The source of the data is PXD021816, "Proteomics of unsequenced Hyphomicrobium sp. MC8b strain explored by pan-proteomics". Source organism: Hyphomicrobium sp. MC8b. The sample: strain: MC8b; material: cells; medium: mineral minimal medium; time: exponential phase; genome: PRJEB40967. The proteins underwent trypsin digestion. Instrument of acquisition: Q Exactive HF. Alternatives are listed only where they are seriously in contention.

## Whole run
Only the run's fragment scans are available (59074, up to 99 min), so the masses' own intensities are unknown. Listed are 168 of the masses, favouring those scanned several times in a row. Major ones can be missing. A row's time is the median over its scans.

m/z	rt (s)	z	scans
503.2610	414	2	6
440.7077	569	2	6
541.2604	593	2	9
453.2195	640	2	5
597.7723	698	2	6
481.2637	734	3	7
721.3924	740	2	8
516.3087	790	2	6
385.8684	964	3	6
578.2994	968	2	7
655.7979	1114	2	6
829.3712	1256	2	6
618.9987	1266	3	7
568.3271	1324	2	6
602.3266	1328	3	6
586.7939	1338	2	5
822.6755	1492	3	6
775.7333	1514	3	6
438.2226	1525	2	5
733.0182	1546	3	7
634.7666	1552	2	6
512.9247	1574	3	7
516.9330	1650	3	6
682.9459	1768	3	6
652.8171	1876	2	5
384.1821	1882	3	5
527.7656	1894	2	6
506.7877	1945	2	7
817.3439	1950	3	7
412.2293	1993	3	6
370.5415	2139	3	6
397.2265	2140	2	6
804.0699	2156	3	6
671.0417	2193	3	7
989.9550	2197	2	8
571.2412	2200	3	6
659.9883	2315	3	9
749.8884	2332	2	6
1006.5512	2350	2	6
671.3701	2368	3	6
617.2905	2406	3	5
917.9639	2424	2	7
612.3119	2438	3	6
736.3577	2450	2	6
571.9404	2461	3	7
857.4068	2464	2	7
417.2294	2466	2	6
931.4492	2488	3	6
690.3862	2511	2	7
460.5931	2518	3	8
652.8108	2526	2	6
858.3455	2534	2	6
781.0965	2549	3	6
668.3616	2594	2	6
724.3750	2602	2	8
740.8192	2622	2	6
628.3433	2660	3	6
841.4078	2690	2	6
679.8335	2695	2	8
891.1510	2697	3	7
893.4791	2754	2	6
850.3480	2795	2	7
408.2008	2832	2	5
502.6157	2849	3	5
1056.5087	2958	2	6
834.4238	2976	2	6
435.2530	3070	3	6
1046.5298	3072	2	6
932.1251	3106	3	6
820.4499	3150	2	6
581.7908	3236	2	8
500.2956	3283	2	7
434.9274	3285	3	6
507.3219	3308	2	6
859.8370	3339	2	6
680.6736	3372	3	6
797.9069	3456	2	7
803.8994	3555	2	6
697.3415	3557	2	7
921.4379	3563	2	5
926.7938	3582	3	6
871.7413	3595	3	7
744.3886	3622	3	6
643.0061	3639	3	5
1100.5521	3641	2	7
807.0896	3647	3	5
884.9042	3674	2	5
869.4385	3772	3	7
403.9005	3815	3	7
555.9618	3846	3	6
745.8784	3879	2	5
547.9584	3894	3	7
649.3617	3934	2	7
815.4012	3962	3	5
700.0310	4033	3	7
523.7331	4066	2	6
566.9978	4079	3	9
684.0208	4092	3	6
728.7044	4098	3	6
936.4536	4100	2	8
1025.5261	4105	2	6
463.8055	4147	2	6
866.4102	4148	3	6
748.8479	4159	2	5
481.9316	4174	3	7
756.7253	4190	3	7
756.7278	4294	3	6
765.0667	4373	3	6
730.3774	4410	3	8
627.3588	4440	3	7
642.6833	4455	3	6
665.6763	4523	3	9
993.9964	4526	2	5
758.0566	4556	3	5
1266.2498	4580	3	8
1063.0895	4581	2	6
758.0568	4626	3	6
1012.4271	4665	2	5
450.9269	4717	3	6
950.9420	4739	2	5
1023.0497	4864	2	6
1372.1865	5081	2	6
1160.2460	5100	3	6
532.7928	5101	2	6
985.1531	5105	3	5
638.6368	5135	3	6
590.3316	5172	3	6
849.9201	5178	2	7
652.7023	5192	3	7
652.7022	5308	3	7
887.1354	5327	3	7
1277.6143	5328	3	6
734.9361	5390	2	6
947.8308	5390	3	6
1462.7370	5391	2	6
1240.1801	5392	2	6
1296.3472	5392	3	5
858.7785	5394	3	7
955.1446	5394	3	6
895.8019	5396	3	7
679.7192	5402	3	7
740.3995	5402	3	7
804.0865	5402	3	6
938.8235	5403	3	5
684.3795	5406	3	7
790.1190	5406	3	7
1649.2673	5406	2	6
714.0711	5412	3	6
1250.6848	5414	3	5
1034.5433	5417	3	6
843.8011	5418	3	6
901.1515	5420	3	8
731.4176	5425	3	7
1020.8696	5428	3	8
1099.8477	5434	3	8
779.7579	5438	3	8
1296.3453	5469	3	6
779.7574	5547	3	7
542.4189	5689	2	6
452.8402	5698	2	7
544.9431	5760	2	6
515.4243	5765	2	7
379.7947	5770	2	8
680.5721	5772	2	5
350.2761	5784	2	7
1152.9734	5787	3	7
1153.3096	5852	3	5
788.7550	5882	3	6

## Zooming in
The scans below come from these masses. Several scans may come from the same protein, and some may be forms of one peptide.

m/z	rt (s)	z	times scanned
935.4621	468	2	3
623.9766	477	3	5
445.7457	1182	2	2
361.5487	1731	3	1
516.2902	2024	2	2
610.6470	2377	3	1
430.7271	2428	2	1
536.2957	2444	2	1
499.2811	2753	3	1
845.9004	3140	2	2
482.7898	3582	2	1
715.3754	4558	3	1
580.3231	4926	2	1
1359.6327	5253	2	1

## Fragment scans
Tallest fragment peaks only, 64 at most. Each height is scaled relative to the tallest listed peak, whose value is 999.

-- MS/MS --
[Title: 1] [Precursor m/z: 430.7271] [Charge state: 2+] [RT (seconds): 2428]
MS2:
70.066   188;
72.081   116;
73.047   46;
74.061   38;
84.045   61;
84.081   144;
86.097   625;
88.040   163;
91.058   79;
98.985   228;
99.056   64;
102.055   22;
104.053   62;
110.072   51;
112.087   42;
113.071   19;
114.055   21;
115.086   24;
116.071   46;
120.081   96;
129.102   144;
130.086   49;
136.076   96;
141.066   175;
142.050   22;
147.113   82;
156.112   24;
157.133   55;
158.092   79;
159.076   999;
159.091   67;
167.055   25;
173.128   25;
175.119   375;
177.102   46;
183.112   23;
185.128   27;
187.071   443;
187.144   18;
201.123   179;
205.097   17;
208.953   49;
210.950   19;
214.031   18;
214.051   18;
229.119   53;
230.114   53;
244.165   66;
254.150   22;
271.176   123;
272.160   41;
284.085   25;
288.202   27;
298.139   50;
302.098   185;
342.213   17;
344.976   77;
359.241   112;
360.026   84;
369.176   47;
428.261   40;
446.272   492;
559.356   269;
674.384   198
What it could be: unassigned

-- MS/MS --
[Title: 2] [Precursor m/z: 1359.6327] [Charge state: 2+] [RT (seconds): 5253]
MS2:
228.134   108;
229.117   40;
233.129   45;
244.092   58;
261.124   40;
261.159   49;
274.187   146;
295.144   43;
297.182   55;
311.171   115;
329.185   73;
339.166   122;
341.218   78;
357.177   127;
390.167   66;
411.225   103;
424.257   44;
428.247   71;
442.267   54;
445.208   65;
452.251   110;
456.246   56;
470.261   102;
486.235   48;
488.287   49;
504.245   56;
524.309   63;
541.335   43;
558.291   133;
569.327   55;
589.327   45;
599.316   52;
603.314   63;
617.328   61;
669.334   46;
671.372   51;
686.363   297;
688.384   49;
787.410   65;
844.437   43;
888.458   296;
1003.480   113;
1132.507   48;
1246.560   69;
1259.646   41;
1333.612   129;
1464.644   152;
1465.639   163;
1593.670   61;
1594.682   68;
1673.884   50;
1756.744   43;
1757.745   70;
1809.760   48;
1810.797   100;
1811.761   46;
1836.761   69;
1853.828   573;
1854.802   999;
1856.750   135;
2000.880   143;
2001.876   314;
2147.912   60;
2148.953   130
What it could be:
1. VEGGLLFFPFDM[Oxidation]TNEDTTPWEVR via the M+2 peak (confidence 90%)
Annotated peaks: {"y2": 274.187, "y5": 686.363, "y6": 787.410, "y7": 888.458, "y8": 1003.480, "y9": 1132.507, "y10": 1246.560, "y14": 1756.744, "y15": 1853.828, "y16": 2000.880, "y17": 2147.912, "b2": 229.117, "b5": 456.246, "b6": 569.327, "y5-NH3": 669.334, "y15-NH3": 1836.761, "b16-H2O": 1810.797, "b16-NH3": 1811.761, "a5": 428.247, "a6": 541.335, "int. GGL": 228.134, "int. EGG": 244.092, "int. GGLL": 341.218, "int. EGGL": 357.177, "int. TTPW": 486.235, "y14 13C": 1757.745, "y16 13C": 2001.876}

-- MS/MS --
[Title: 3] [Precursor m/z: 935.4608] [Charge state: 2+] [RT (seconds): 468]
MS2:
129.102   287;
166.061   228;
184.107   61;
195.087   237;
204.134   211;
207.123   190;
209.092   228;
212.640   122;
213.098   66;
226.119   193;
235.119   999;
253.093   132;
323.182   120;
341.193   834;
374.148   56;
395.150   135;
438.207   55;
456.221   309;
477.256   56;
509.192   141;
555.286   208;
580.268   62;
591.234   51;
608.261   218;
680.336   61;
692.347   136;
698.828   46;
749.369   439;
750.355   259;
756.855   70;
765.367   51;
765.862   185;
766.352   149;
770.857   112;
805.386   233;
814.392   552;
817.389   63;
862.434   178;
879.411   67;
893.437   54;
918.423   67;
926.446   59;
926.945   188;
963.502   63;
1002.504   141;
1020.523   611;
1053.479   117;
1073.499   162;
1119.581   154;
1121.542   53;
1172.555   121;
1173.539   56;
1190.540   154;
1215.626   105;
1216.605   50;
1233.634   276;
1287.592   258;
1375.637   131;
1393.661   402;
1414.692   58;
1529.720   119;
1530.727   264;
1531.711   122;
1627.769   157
What it could be:
1. NKPHC[Carbamidomethyl]NVGTIGHVDHGK (confidence 99%)
Annotated peaks: {"y2": 204.134, "y3": 341.193, "y4": 456.221, "y5": 555.286, "y6": 692.347, "y7": 749.369, "y9": 963.502, "y10": 1020.523, "y11": 1119.581, "y12": 1233.634, "y13": 1393.661, "y14": 1530.727, "y14++": 765.862, "y15": 1627.769, "y15++": 814.392, "b4": 477.256, "b10": 1121.542, "b13": 1414.692, "b14": 1529.720, "b14++": 765.367, "y1-H2O": 129.102, "y3-H2O": 323.182, "y4-H2O": 438.207, "y10-H2O": 1002.504, "y12-H2O": 1215.626, "y12-NH3": 1216.605, "y13-H2O": 1375.637, "y15-H2O++": 805.386, "b2-NH3": 226.119, "b14-NH3++": 756.855, "prec-H2O++": 926.446, "prec-NH3++": 926.945, "int. GH": 195.087, "int. PH-CO": 207.123, "int. PH": 235.119, "int. DH": 253.093, "int. C[Carbamidomethyl]NV": 374.148, "int. PHC[Carbamidomethyl]": 395.150, "int. PHC[Carbamidomethyl]N": 509.192, "int. PHC[Carbamidomethyl]NV": 608.261}

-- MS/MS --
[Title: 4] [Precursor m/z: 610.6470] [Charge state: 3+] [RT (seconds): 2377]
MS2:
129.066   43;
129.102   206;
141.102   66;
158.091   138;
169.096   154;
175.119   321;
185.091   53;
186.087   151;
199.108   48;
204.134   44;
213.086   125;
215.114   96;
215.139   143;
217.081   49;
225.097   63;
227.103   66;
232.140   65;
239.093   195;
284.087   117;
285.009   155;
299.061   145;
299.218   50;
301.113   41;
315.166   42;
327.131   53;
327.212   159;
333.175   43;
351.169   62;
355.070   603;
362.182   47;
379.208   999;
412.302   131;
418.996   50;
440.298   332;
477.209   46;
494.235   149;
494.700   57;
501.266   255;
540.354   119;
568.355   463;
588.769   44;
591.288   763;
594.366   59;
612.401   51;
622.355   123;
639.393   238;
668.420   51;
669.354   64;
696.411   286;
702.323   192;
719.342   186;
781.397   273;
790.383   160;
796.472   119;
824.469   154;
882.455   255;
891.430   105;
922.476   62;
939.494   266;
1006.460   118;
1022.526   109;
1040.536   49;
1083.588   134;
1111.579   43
What it could be:
1. RGIIQAGQDTAQPDFGR (confidence 99%)
Annotated peaks: {"y1": 175.119, "y2": 232.140, "y3": 379.208, "y4": 494.235, "y5": 591.288, "y6": 719.342, "y7": 790.383, "y8": 891.430, "y9": 1006.460, "b3": 327.212, "b4": 440.298, "b5": 568.355, "b6": 639.393, "b7": 696.411, "b8": 824.469, "b9": 939.494, "b10": 1040.536, "b11": 1111.579, "y1-NH3": 158.091, "y2-NH3": 215.114, "y3-NH3": 362.182, "y4-NH3": 477.209, "y6-NH3": 702.323, "y6-H2O++": 351.169, "b9-NH3": 922.476, "b10-H2O": 1022.526, "a3": 299.218, "a4": 412.302, "a7": 668.420, "a8": 796.472, "a11": 1083.588, "int. AG": 129.066, "int. PD-CO": 185.091, "int. GQ": 186.087, "int. PD": 213.086, "int. DT": 217.081, "int. GQD": 301.113}

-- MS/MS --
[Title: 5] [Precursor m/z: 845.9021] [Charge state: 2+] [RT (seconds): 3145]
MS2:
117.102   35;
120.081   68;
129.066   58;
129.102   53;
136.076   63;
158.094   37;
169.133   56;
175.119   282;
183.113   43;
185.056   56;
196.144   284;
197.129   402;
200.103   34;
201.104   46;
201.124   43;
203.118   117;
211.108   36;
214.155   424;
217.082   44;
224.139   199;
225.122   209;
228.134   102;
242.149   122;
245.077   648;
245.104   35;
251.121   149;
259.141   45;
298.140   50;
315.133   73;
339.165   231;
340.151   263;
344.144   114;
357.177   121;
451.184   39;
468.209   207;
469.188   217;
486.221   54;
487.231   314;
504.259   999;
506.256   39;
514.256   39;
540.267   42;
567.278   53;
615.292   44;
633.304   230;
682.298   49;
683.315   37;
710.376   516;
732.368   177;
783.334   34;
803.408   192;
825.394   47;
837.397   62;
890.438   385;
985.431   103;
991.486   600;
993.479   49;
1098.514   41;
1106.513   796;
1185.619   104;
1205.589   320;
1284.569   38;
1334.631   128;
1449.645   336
What it could be:
1. QLDEVDTSAVEPMTR (confidence 99%)
Annotated peaks: {"y1": 175.119, "y4": 504.259, "y5": 633.304, "y6": 732.368, "y7": 803.408, "y8": 890.438, "y9": 991.486, "y10": 1106.513, "y11": 1205.589, "y12": 1334.631, "y13": 1449.645, "b2": 242.149, "b3": 357.177, "b4": 486.221, "y1-NH3": 158.094, "y2-NH3": 259.141, "y4-NH3": 487.231, "y5-H2O": 615.292, "b2-H2O": 224.139, "b2-NH3": 225.122, "b3-H2O": 339.165, "b3-NH3": 340.151, "b4-H2O": 468.209, "b4-NH3": 469.188, "b5-H2O": 567.278, "b6-H2O": 682.298, "a2": 214.155, "prec-NH3++": 837.397, "int. DT": 217.082, "int. DE": 245.077, "int. DEV": 344.144}

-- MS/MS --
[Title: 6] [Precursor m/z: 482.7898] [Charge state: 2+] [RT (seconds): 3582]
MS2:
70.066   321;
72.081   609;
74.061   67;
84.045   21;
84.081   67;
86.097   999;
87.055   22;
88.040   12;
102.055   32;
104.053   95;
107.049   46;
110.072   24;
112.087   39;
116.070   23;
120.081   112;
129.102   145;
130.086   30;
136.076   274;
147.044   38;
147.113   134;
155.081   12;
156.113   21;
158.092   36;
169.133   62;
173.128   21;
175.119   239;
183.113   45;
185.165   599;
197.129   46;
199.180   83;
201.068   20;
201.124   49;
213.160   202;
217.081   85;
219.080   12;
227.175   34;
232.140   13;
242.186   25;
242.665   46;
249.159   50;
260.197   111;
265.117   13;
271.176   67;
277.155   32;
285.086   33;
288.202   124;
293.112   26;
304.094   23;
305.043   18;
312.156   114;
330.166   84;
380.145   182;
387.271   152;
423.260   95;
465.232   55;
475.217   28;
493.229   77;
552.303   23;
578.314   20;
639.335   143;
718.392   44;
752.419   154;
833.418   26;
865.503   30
What it could be:
1. VLLSEYLK (confidence 99%)
Annotated peaks: {"y1": 147.113, "y2": 260.197, "y3": 423.260, "y4": 552.303, "y5": 639.335, "y6": 752.419, "y7": 865.503, "b2": 213.160, "y1-H2O": 129.102, "y1-NH3": 130.086, "y2-H2O": 242.186, "a2": 185.165, "int. LS-CO": 173.128, "int. LS-H2O": 183.113, "int. LL-CO": 199.180, "int. LS": 201.124, "int. SE": 217.081, "int. LL": 227.175, "int. YL-CO": 249.159, "int. EY-CO": 265.117, "int. YL": 277.155, "int. EY": 293.112, "int. LSE-H2O": 312.156, "int. LSE": 330.166, "int. SEY": 380.145, "int. LSEY": 493.229, "imm(V)": 72.081, "imm(E-H2O)": 84.045, "imm(K-NH3)": 84.081, "imm(L/I)": 86.097, "imm(E)": 102.055, "imm(Y)": 136.076}

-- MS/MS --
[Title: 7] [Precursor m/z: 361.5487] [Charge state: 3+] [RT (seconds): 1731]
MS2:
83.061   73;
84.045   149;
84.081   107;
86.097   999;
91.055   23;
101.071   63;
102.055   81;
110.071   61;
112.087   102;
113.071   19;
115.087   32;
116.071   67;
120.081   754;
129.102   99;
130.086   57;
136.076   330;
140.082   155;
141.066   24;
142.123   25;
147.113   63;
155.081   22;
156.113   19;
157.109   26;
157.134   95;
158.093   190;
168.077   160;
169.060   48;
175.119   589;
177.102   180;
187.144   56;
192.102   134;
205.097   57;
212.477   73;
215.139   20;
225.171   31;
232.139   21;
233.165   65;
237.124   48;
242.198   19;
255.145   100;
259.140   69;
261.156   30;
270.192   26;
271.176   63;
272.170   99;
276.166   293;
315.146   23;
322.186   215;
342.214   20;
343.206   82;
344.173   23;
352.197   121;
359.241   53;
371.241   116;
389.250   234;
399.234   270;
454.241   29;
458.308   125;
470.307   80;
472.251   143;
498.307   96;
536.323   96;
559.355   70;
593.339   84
What it could be:
1. RIEVIEAPR (confidence 99%)
Annotated peaks: {"y1": 175.119, "y2": 272.170, "y3": 343.206, "y4": 472.251, "b2": 270.192, "b3": 399.234, "b4": 498.307, "y1-H2O": 157.109, "y1-NH3": 158.093, "y2-NH3": 255.145, "y4-H2O": 454.241, "a2": 242.198, "a3": 371.241, "a4": 470.307, "imm(E-H2O)": 84.045, "imm(L/I)": 86.097, "imm(E)": 102.055, "imm(R-NH3)": 112.087}

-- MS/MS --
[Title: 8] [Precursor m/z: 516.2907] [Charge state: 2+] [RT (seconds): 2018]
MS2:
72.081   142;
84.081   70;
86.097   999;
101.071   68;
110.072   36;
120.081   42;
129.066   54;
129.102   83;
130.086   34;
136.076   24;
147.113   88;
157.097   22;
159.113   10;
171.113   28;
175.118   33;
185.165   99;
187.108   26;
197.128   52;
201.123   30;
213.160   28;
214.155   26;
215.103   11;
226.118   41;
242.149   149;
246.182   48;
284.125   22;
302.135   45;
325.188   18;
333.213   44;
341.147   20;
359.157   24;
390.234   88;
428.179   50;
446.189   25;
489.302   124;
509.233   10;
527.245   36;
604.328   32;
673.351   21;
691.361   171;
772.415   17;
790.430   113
What it could be:
1. GAIVSDVGSVK (confidence 99%)
Annotated peaks: {"y1": 147.113, "y2": 246.182, "y3": 333.213, "y4": 390.234, "y5": 489.302, "y6": 604.328, "y7": 691.361, "y8": 790.430, "b2": 129.066, "b3": 242.149, "y1-H2O": 129.102, "y1-NH3": 130.086, "y7-H2O": 673.351, "y8-H2O": 772.415, "a2": 101.071, "a3": 214.155, "int. VG": 157.097, "int. VS-CO": 159.113, "int. IV-CO": 185.165, "int. VS": 187.108, "int. IV": 213.160, "int. DV": 215.103, "int. VSD-H2O": 284.125, "int. VSD": 302.135, "int. SDVG": 359.157, "imm(V)": 72.081, "imm(K-NH3)": 84.081, "imm(L/I)": 86.097}

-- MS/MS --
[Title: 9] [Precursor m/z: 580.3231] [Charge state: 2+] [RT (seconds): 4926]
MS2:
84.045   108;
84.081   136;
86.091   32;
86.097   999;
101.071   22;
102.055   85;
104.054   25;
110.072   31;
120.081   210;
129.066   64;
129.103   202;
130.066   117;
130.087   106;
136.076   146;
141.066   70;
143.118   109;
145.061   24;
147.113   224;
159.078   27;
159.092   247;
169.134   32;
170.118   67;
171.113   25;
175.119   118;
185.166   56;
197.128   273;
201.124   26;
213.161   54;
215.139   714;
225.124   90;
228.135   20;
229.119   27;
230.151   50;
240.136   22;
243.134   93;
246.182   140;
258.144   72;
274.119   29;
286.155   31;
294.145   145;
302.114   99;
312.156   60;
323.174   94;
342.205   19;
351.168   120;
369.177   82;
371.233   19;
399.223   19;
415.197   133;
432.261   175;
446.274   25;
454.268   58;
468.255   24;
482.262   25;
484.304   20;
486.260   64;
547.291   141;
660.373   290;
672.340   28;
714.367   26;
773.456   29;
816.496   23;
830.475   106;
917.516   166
What it could be:
1. ELSGILDWVK (confidence 99%)
Annotated peaks: {"y1": 147.113, "y2": 246.182, "y3": 432.261, "y4": 547.291, "y5": 660.373, "y6": 773.456, "y7": 830.475, "y8": 917.516, "b2": 243.134, "y1-H2O": 129.103, "y1-NH3": 130.087, "b2-H2O": 225.124, "b3-H2O": 312.156, "b4-H2O": 369.177, "b5-H2O": 482.262, "a1": 102.055, "a2": 215.139, "int. GI-CO": 143.118, "int. SG": 145.061, "int. GI": 171.113, "int. LS": 201.124, "int. LD": 229.119, "int. LSG-H2O": 240.136, "int. LSG": 258.144, "int. DW-CO": 274.119, "int. WV": 286.155, "int. DW": 302.114, "int. ILD": 342.205, "int. LSGI": 371.233, "int. GILD": 399.223, "int. LDW": 415.197, "imm(E-H2O)": 84.045, "imm(K-NH3)": 84.081, "imm(L/I)": 86.097, "imm(W)": 159.092}

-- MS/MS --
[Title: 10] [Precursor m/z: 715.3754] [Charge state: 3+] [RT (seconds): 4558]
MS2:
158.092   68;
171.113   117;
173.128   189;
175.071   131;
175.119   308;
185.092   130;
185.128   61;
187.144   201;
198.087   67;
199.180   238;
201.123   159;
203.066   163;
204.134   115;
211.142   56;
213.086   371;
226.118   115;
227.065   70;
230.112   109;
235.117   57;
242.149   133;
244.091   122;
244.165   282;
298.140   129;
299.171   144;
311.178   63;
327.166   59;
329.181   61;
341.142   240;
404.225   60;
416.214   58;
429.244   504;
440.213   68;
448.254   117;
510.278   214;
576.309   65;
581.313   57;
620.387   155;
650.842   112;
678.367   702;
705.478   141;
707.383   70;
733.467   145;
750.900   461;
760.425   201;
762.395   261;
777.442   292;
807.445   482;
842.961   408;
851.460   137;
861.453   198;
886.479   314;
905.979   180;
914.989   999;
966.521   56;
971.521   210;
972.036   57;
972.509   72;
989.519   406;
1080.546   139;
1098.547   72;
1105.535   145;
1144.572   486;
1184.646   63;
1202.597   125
What it could be:
1. DSLGSSLAIRPGEVNLMTAGR (confidence 98%)
Annotated peaks: {"y1": 175.119, "y4": 404.225, "y7": 762.395, "y8": 861.453, "y11": 1144.572, "y12++": 650.842, "y13++": 707.383, "y16++": 842.961, "y17++": 886.479, "y18++": 914.989, "y19++": 971.521, "b2": 203.066, "y1-NH3": 158.092, "y18-H2O++": 905.979, "b3-H2O": 298.140, "a2": 175.071, "int. TAG": 230.112}

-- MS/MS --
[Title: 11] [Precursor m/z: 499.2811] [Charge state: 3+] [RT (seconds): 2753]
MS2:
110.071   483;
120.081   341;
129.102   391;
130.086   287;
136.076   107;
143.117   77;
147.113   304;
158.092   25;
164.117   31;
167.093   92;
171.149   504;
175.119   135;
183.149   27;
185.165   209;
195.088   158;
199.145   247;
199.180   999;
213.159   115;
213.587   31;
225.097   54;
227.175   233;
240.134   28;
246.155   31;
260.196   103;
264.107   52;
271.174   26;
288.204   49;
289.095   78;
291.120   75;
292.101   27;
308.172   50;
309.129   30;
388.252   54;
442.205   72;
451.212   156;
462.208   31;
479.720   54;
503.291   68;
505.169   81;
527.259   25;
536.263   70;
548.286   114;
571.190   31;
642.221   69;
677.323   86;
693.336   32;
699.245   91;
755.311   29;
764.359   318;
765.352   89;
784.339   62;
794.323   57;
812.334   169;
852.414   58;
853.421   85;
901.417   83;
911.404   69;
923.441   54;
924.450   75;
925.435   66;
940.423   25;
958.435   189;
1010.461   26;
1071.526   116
What it could be:
1. LIVVLGHSEC[Propionamide]GAVK (confidence 60%)
Annotated peaks: {"y1": 147.113, "y5": 548.286, "y6": 677.323, "y7": 764.359, "y8": 901.417, "y8++": 451.212, "y9": 958.435, "y9++": 479.720, "y10": 1071.526, "y10++": 536.263, "b2": 227.175, "y1-H2O": 129.102, "y1-NH3": 130.086, "y8-H2O++": 442.205, "y9-H2O": 940.423, "y10-H2O++": 527.259, "a2": 199.180, "int. GH-CO": 167.093, "int. VV-CO": 171.149, "int. IV-CO": 185.165, "int. GH": 195.088, "int. VV": 199.145, "int. IV": 213.159, "int. HS": 225.097, "int. LGH": 308.172, "imm(H)": 110.071}

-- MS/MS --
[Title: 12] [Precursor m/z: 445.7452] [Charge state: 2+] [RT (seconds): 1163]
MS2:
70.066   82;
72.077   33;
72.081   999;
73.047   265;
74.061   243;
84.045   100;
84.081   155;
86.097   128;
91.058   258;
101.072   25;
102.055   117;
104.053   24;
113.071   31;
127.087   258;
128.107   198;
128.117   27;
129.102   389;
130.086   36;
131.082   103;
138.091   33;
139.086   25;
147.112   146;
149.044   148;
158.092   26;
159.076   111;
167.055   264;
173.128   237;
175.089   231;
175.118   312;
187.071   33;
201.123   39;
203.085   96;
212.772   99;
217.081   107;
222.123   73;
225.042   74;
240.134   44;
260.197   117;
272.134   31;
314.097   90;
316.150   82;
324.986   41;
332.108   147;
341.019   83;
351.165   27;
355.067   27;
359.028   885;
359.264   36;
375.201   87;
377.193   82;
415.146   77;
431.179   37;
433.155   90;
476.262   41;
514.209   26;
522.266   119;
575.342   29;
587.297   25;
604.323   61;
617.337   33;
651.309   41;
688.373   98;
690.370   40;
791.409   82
What it could be:
1. VTDSEVIK (confidence 99%)
Annotated peaks: {"y1": 147.112, "y2": 260.197, "y3": 359.264, "y5": 575.342, "y6": 690.370, "y7": 791.409, "b2": 201.123, "b3": 316.150, "y1-H2O": 129.102, "y1-NH3": 130.086, "b5-H2O": 514.209, "a2": 173.128, "int. DSE-H2O": 314.097, "int. DSE": 332.108, "int. DSEV": 431.179, "int. TDSE": 433.155, "imm(V)": 72.081, "imm(T)": 74.061, "imm(E-H2O)": 84.045, "imm(K-NH3)": 84.081, "imm(L/I)": 86.097, "imm(E)": 102.055}

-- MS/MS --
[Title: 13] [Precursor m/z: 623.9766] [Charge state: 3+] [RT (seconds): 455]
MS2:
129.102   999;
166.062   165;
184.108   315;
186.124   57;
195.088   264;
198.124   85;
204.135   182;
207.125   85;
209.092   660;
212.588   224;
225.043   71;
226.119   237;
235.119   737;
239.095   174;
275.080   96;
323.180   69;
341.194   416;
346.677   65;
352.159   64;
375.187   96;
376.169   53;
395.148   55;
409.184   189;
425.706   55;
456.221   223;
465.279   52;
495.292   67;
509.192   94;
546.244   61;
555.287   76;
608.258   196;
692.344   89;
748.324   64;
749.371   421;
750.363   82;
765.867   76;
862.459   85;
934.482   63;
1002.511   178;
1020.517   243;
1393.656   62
The same neutral mass as scan 3, in a different charge state and at about the same time. Recurring here: scan 3's y3, y4, y5, y6, y7, y10, y13 and y14++.
What it could be:
1. NKPHC[Carbamidomethyl]NVGTIGHVDHGK (confidence 99%)
Annotated peaks: {"y2": 204.135, "y3": 341.194, "y4": 456.221, "y5": 555.287, "y6": 692.344, "y6++": 346.677, "y7": 749.371, "y7++": 375.187, "y8": 862.459, "y10": 1020.517, "y13": 1393.656, "y14++": 765.867, "b6++": 376.169, "b7++": 425.706, "y1-H2O": 129.102, "y2-H2O": 186.124, "y3-H2O": 323.180, "y10-H2O": 1002.511, "b2-NH3": 226.119, "int. HVD": 352.159, "int. PHC[Carbamidomethyl]": 395.148, "int. GHVD": 409.184, "int. PHC[Carbamidomethyl]N": 509.192, "int. PHC[Carbamidomethyl]NV": 608.258}

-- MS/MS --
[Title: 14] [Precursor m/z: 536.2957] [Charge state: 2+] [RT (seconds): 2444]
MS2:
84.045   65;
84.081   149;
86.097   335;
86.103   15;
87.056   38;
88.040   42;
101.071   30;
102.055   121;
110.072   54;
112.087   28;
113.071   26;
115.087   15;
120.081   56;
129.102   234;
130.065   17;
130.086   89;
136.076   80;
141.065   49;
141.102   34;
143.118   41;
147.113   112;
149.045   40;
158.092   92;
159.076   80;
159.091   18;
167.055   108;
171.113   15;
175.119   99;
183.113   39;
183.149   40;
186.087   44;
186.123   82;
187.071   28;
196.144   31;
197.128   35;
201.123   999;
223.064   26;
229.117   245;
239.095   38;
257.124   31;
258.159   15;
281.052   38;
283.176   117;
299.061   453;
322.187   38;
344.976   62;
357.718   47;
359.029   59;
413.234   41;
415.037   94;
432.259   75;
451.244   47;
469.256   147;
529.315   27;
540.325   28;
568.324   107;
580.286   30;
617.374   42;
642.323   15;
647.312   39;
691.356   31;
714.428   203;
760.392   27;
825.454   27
What it could be:
1. DLEPGKWVK (confidence 98%)
Annotated peaks: {"y1": 147.113, "y3": 432.259, "y5": 617.374, "y6": 714.428, "y6++": 357.718, "b2": 229.117, "y1-H2O": 129.102, "y1-NH3": 130.086, "y7-H2O": 825.454, "y7-H2O++": 413.234, "a1": 88.040, "a2": 201.123, "int. GK": 186.123, "int. PGK": 283.176, "int. PGKW": 469.256, "int. PGKWV": 568.324, "imm(E-H2O)": 84.045, "imm(K-NH3)": 84.081, "imm(L/I)": 86.097, "imm(E)": 102.055, "imm(W)": 159.091}

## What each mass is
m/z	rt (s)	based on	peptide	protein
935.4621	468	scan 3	NKPHC[Carbamidomethyl]NVGTIGHVDHGK	-
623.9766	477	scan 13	NKPHC[Carbamidomethyl]NVGTIGHVDHGK	-
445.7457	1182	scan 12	VTDSEVIK	prephenate dehydrogenase (A0A1I7NQ07)
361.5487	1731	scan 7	RIEVIEAPR	Glutamine amidotransferase (A0A1I7N061)
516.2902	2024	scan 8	GAIVSDVGSVK	prephenate dehydrogenase (A0A1I7NQ07)
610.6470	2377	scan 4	RGIIQAGQDTAQPDFGR	prephenate dehydrogenase (A0A1I7NQ07)
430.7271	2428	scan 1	unknown	-
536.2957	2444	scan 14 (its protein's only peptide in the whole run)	DLEPGKWVK	ppa (rests on one peptide)
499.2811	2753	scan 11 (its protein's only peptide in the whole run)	LIVVLGHSEC[Propionamide]GAVK (uncertain)	Carbonic anhydrase (A0A1I7N2D8), if the peptide is right (rests on one peptide)
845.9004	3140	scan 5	QLDEVDTSAVEPMTR	gatC
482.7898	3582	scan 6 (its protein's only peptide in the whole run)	VLLSEYLK	Uncharacterized SAM-binding protein YcdF, DUF218 family (A0A1I7NQ18) (rests on one peptide)
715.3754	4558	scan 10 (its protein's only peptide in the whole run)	DSLGSSLAIRPGEVNLMTAGR	Pirin (A0A1I7NUZ4) (rests on one peptide)
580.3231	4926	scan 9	ELSGILDWVK	gatC
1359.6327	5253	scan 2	VEGGLLFFPFDM[Oxidation]TNEDTTPWEVR via the M+2 peak	-

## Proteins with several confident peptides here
- Scans 4, 8 and 12: 3 peptides of prephenate dehydrogenase (SAMN04488557_2753, A0A1I7NQ07, Hyphomicrobium facile). These scans cover residues 107-117, 224-231 and 300-316 of its 326 residues.
- Scans 5 and 9: 2 peptides of Aspartyl/glutamyl-tRNA(Asn/Gln) amidotransferase subunit C (gatC, N0B595, Hyphomicrobium denitrificans). These scans cover residues 30-54 of its 95 residues.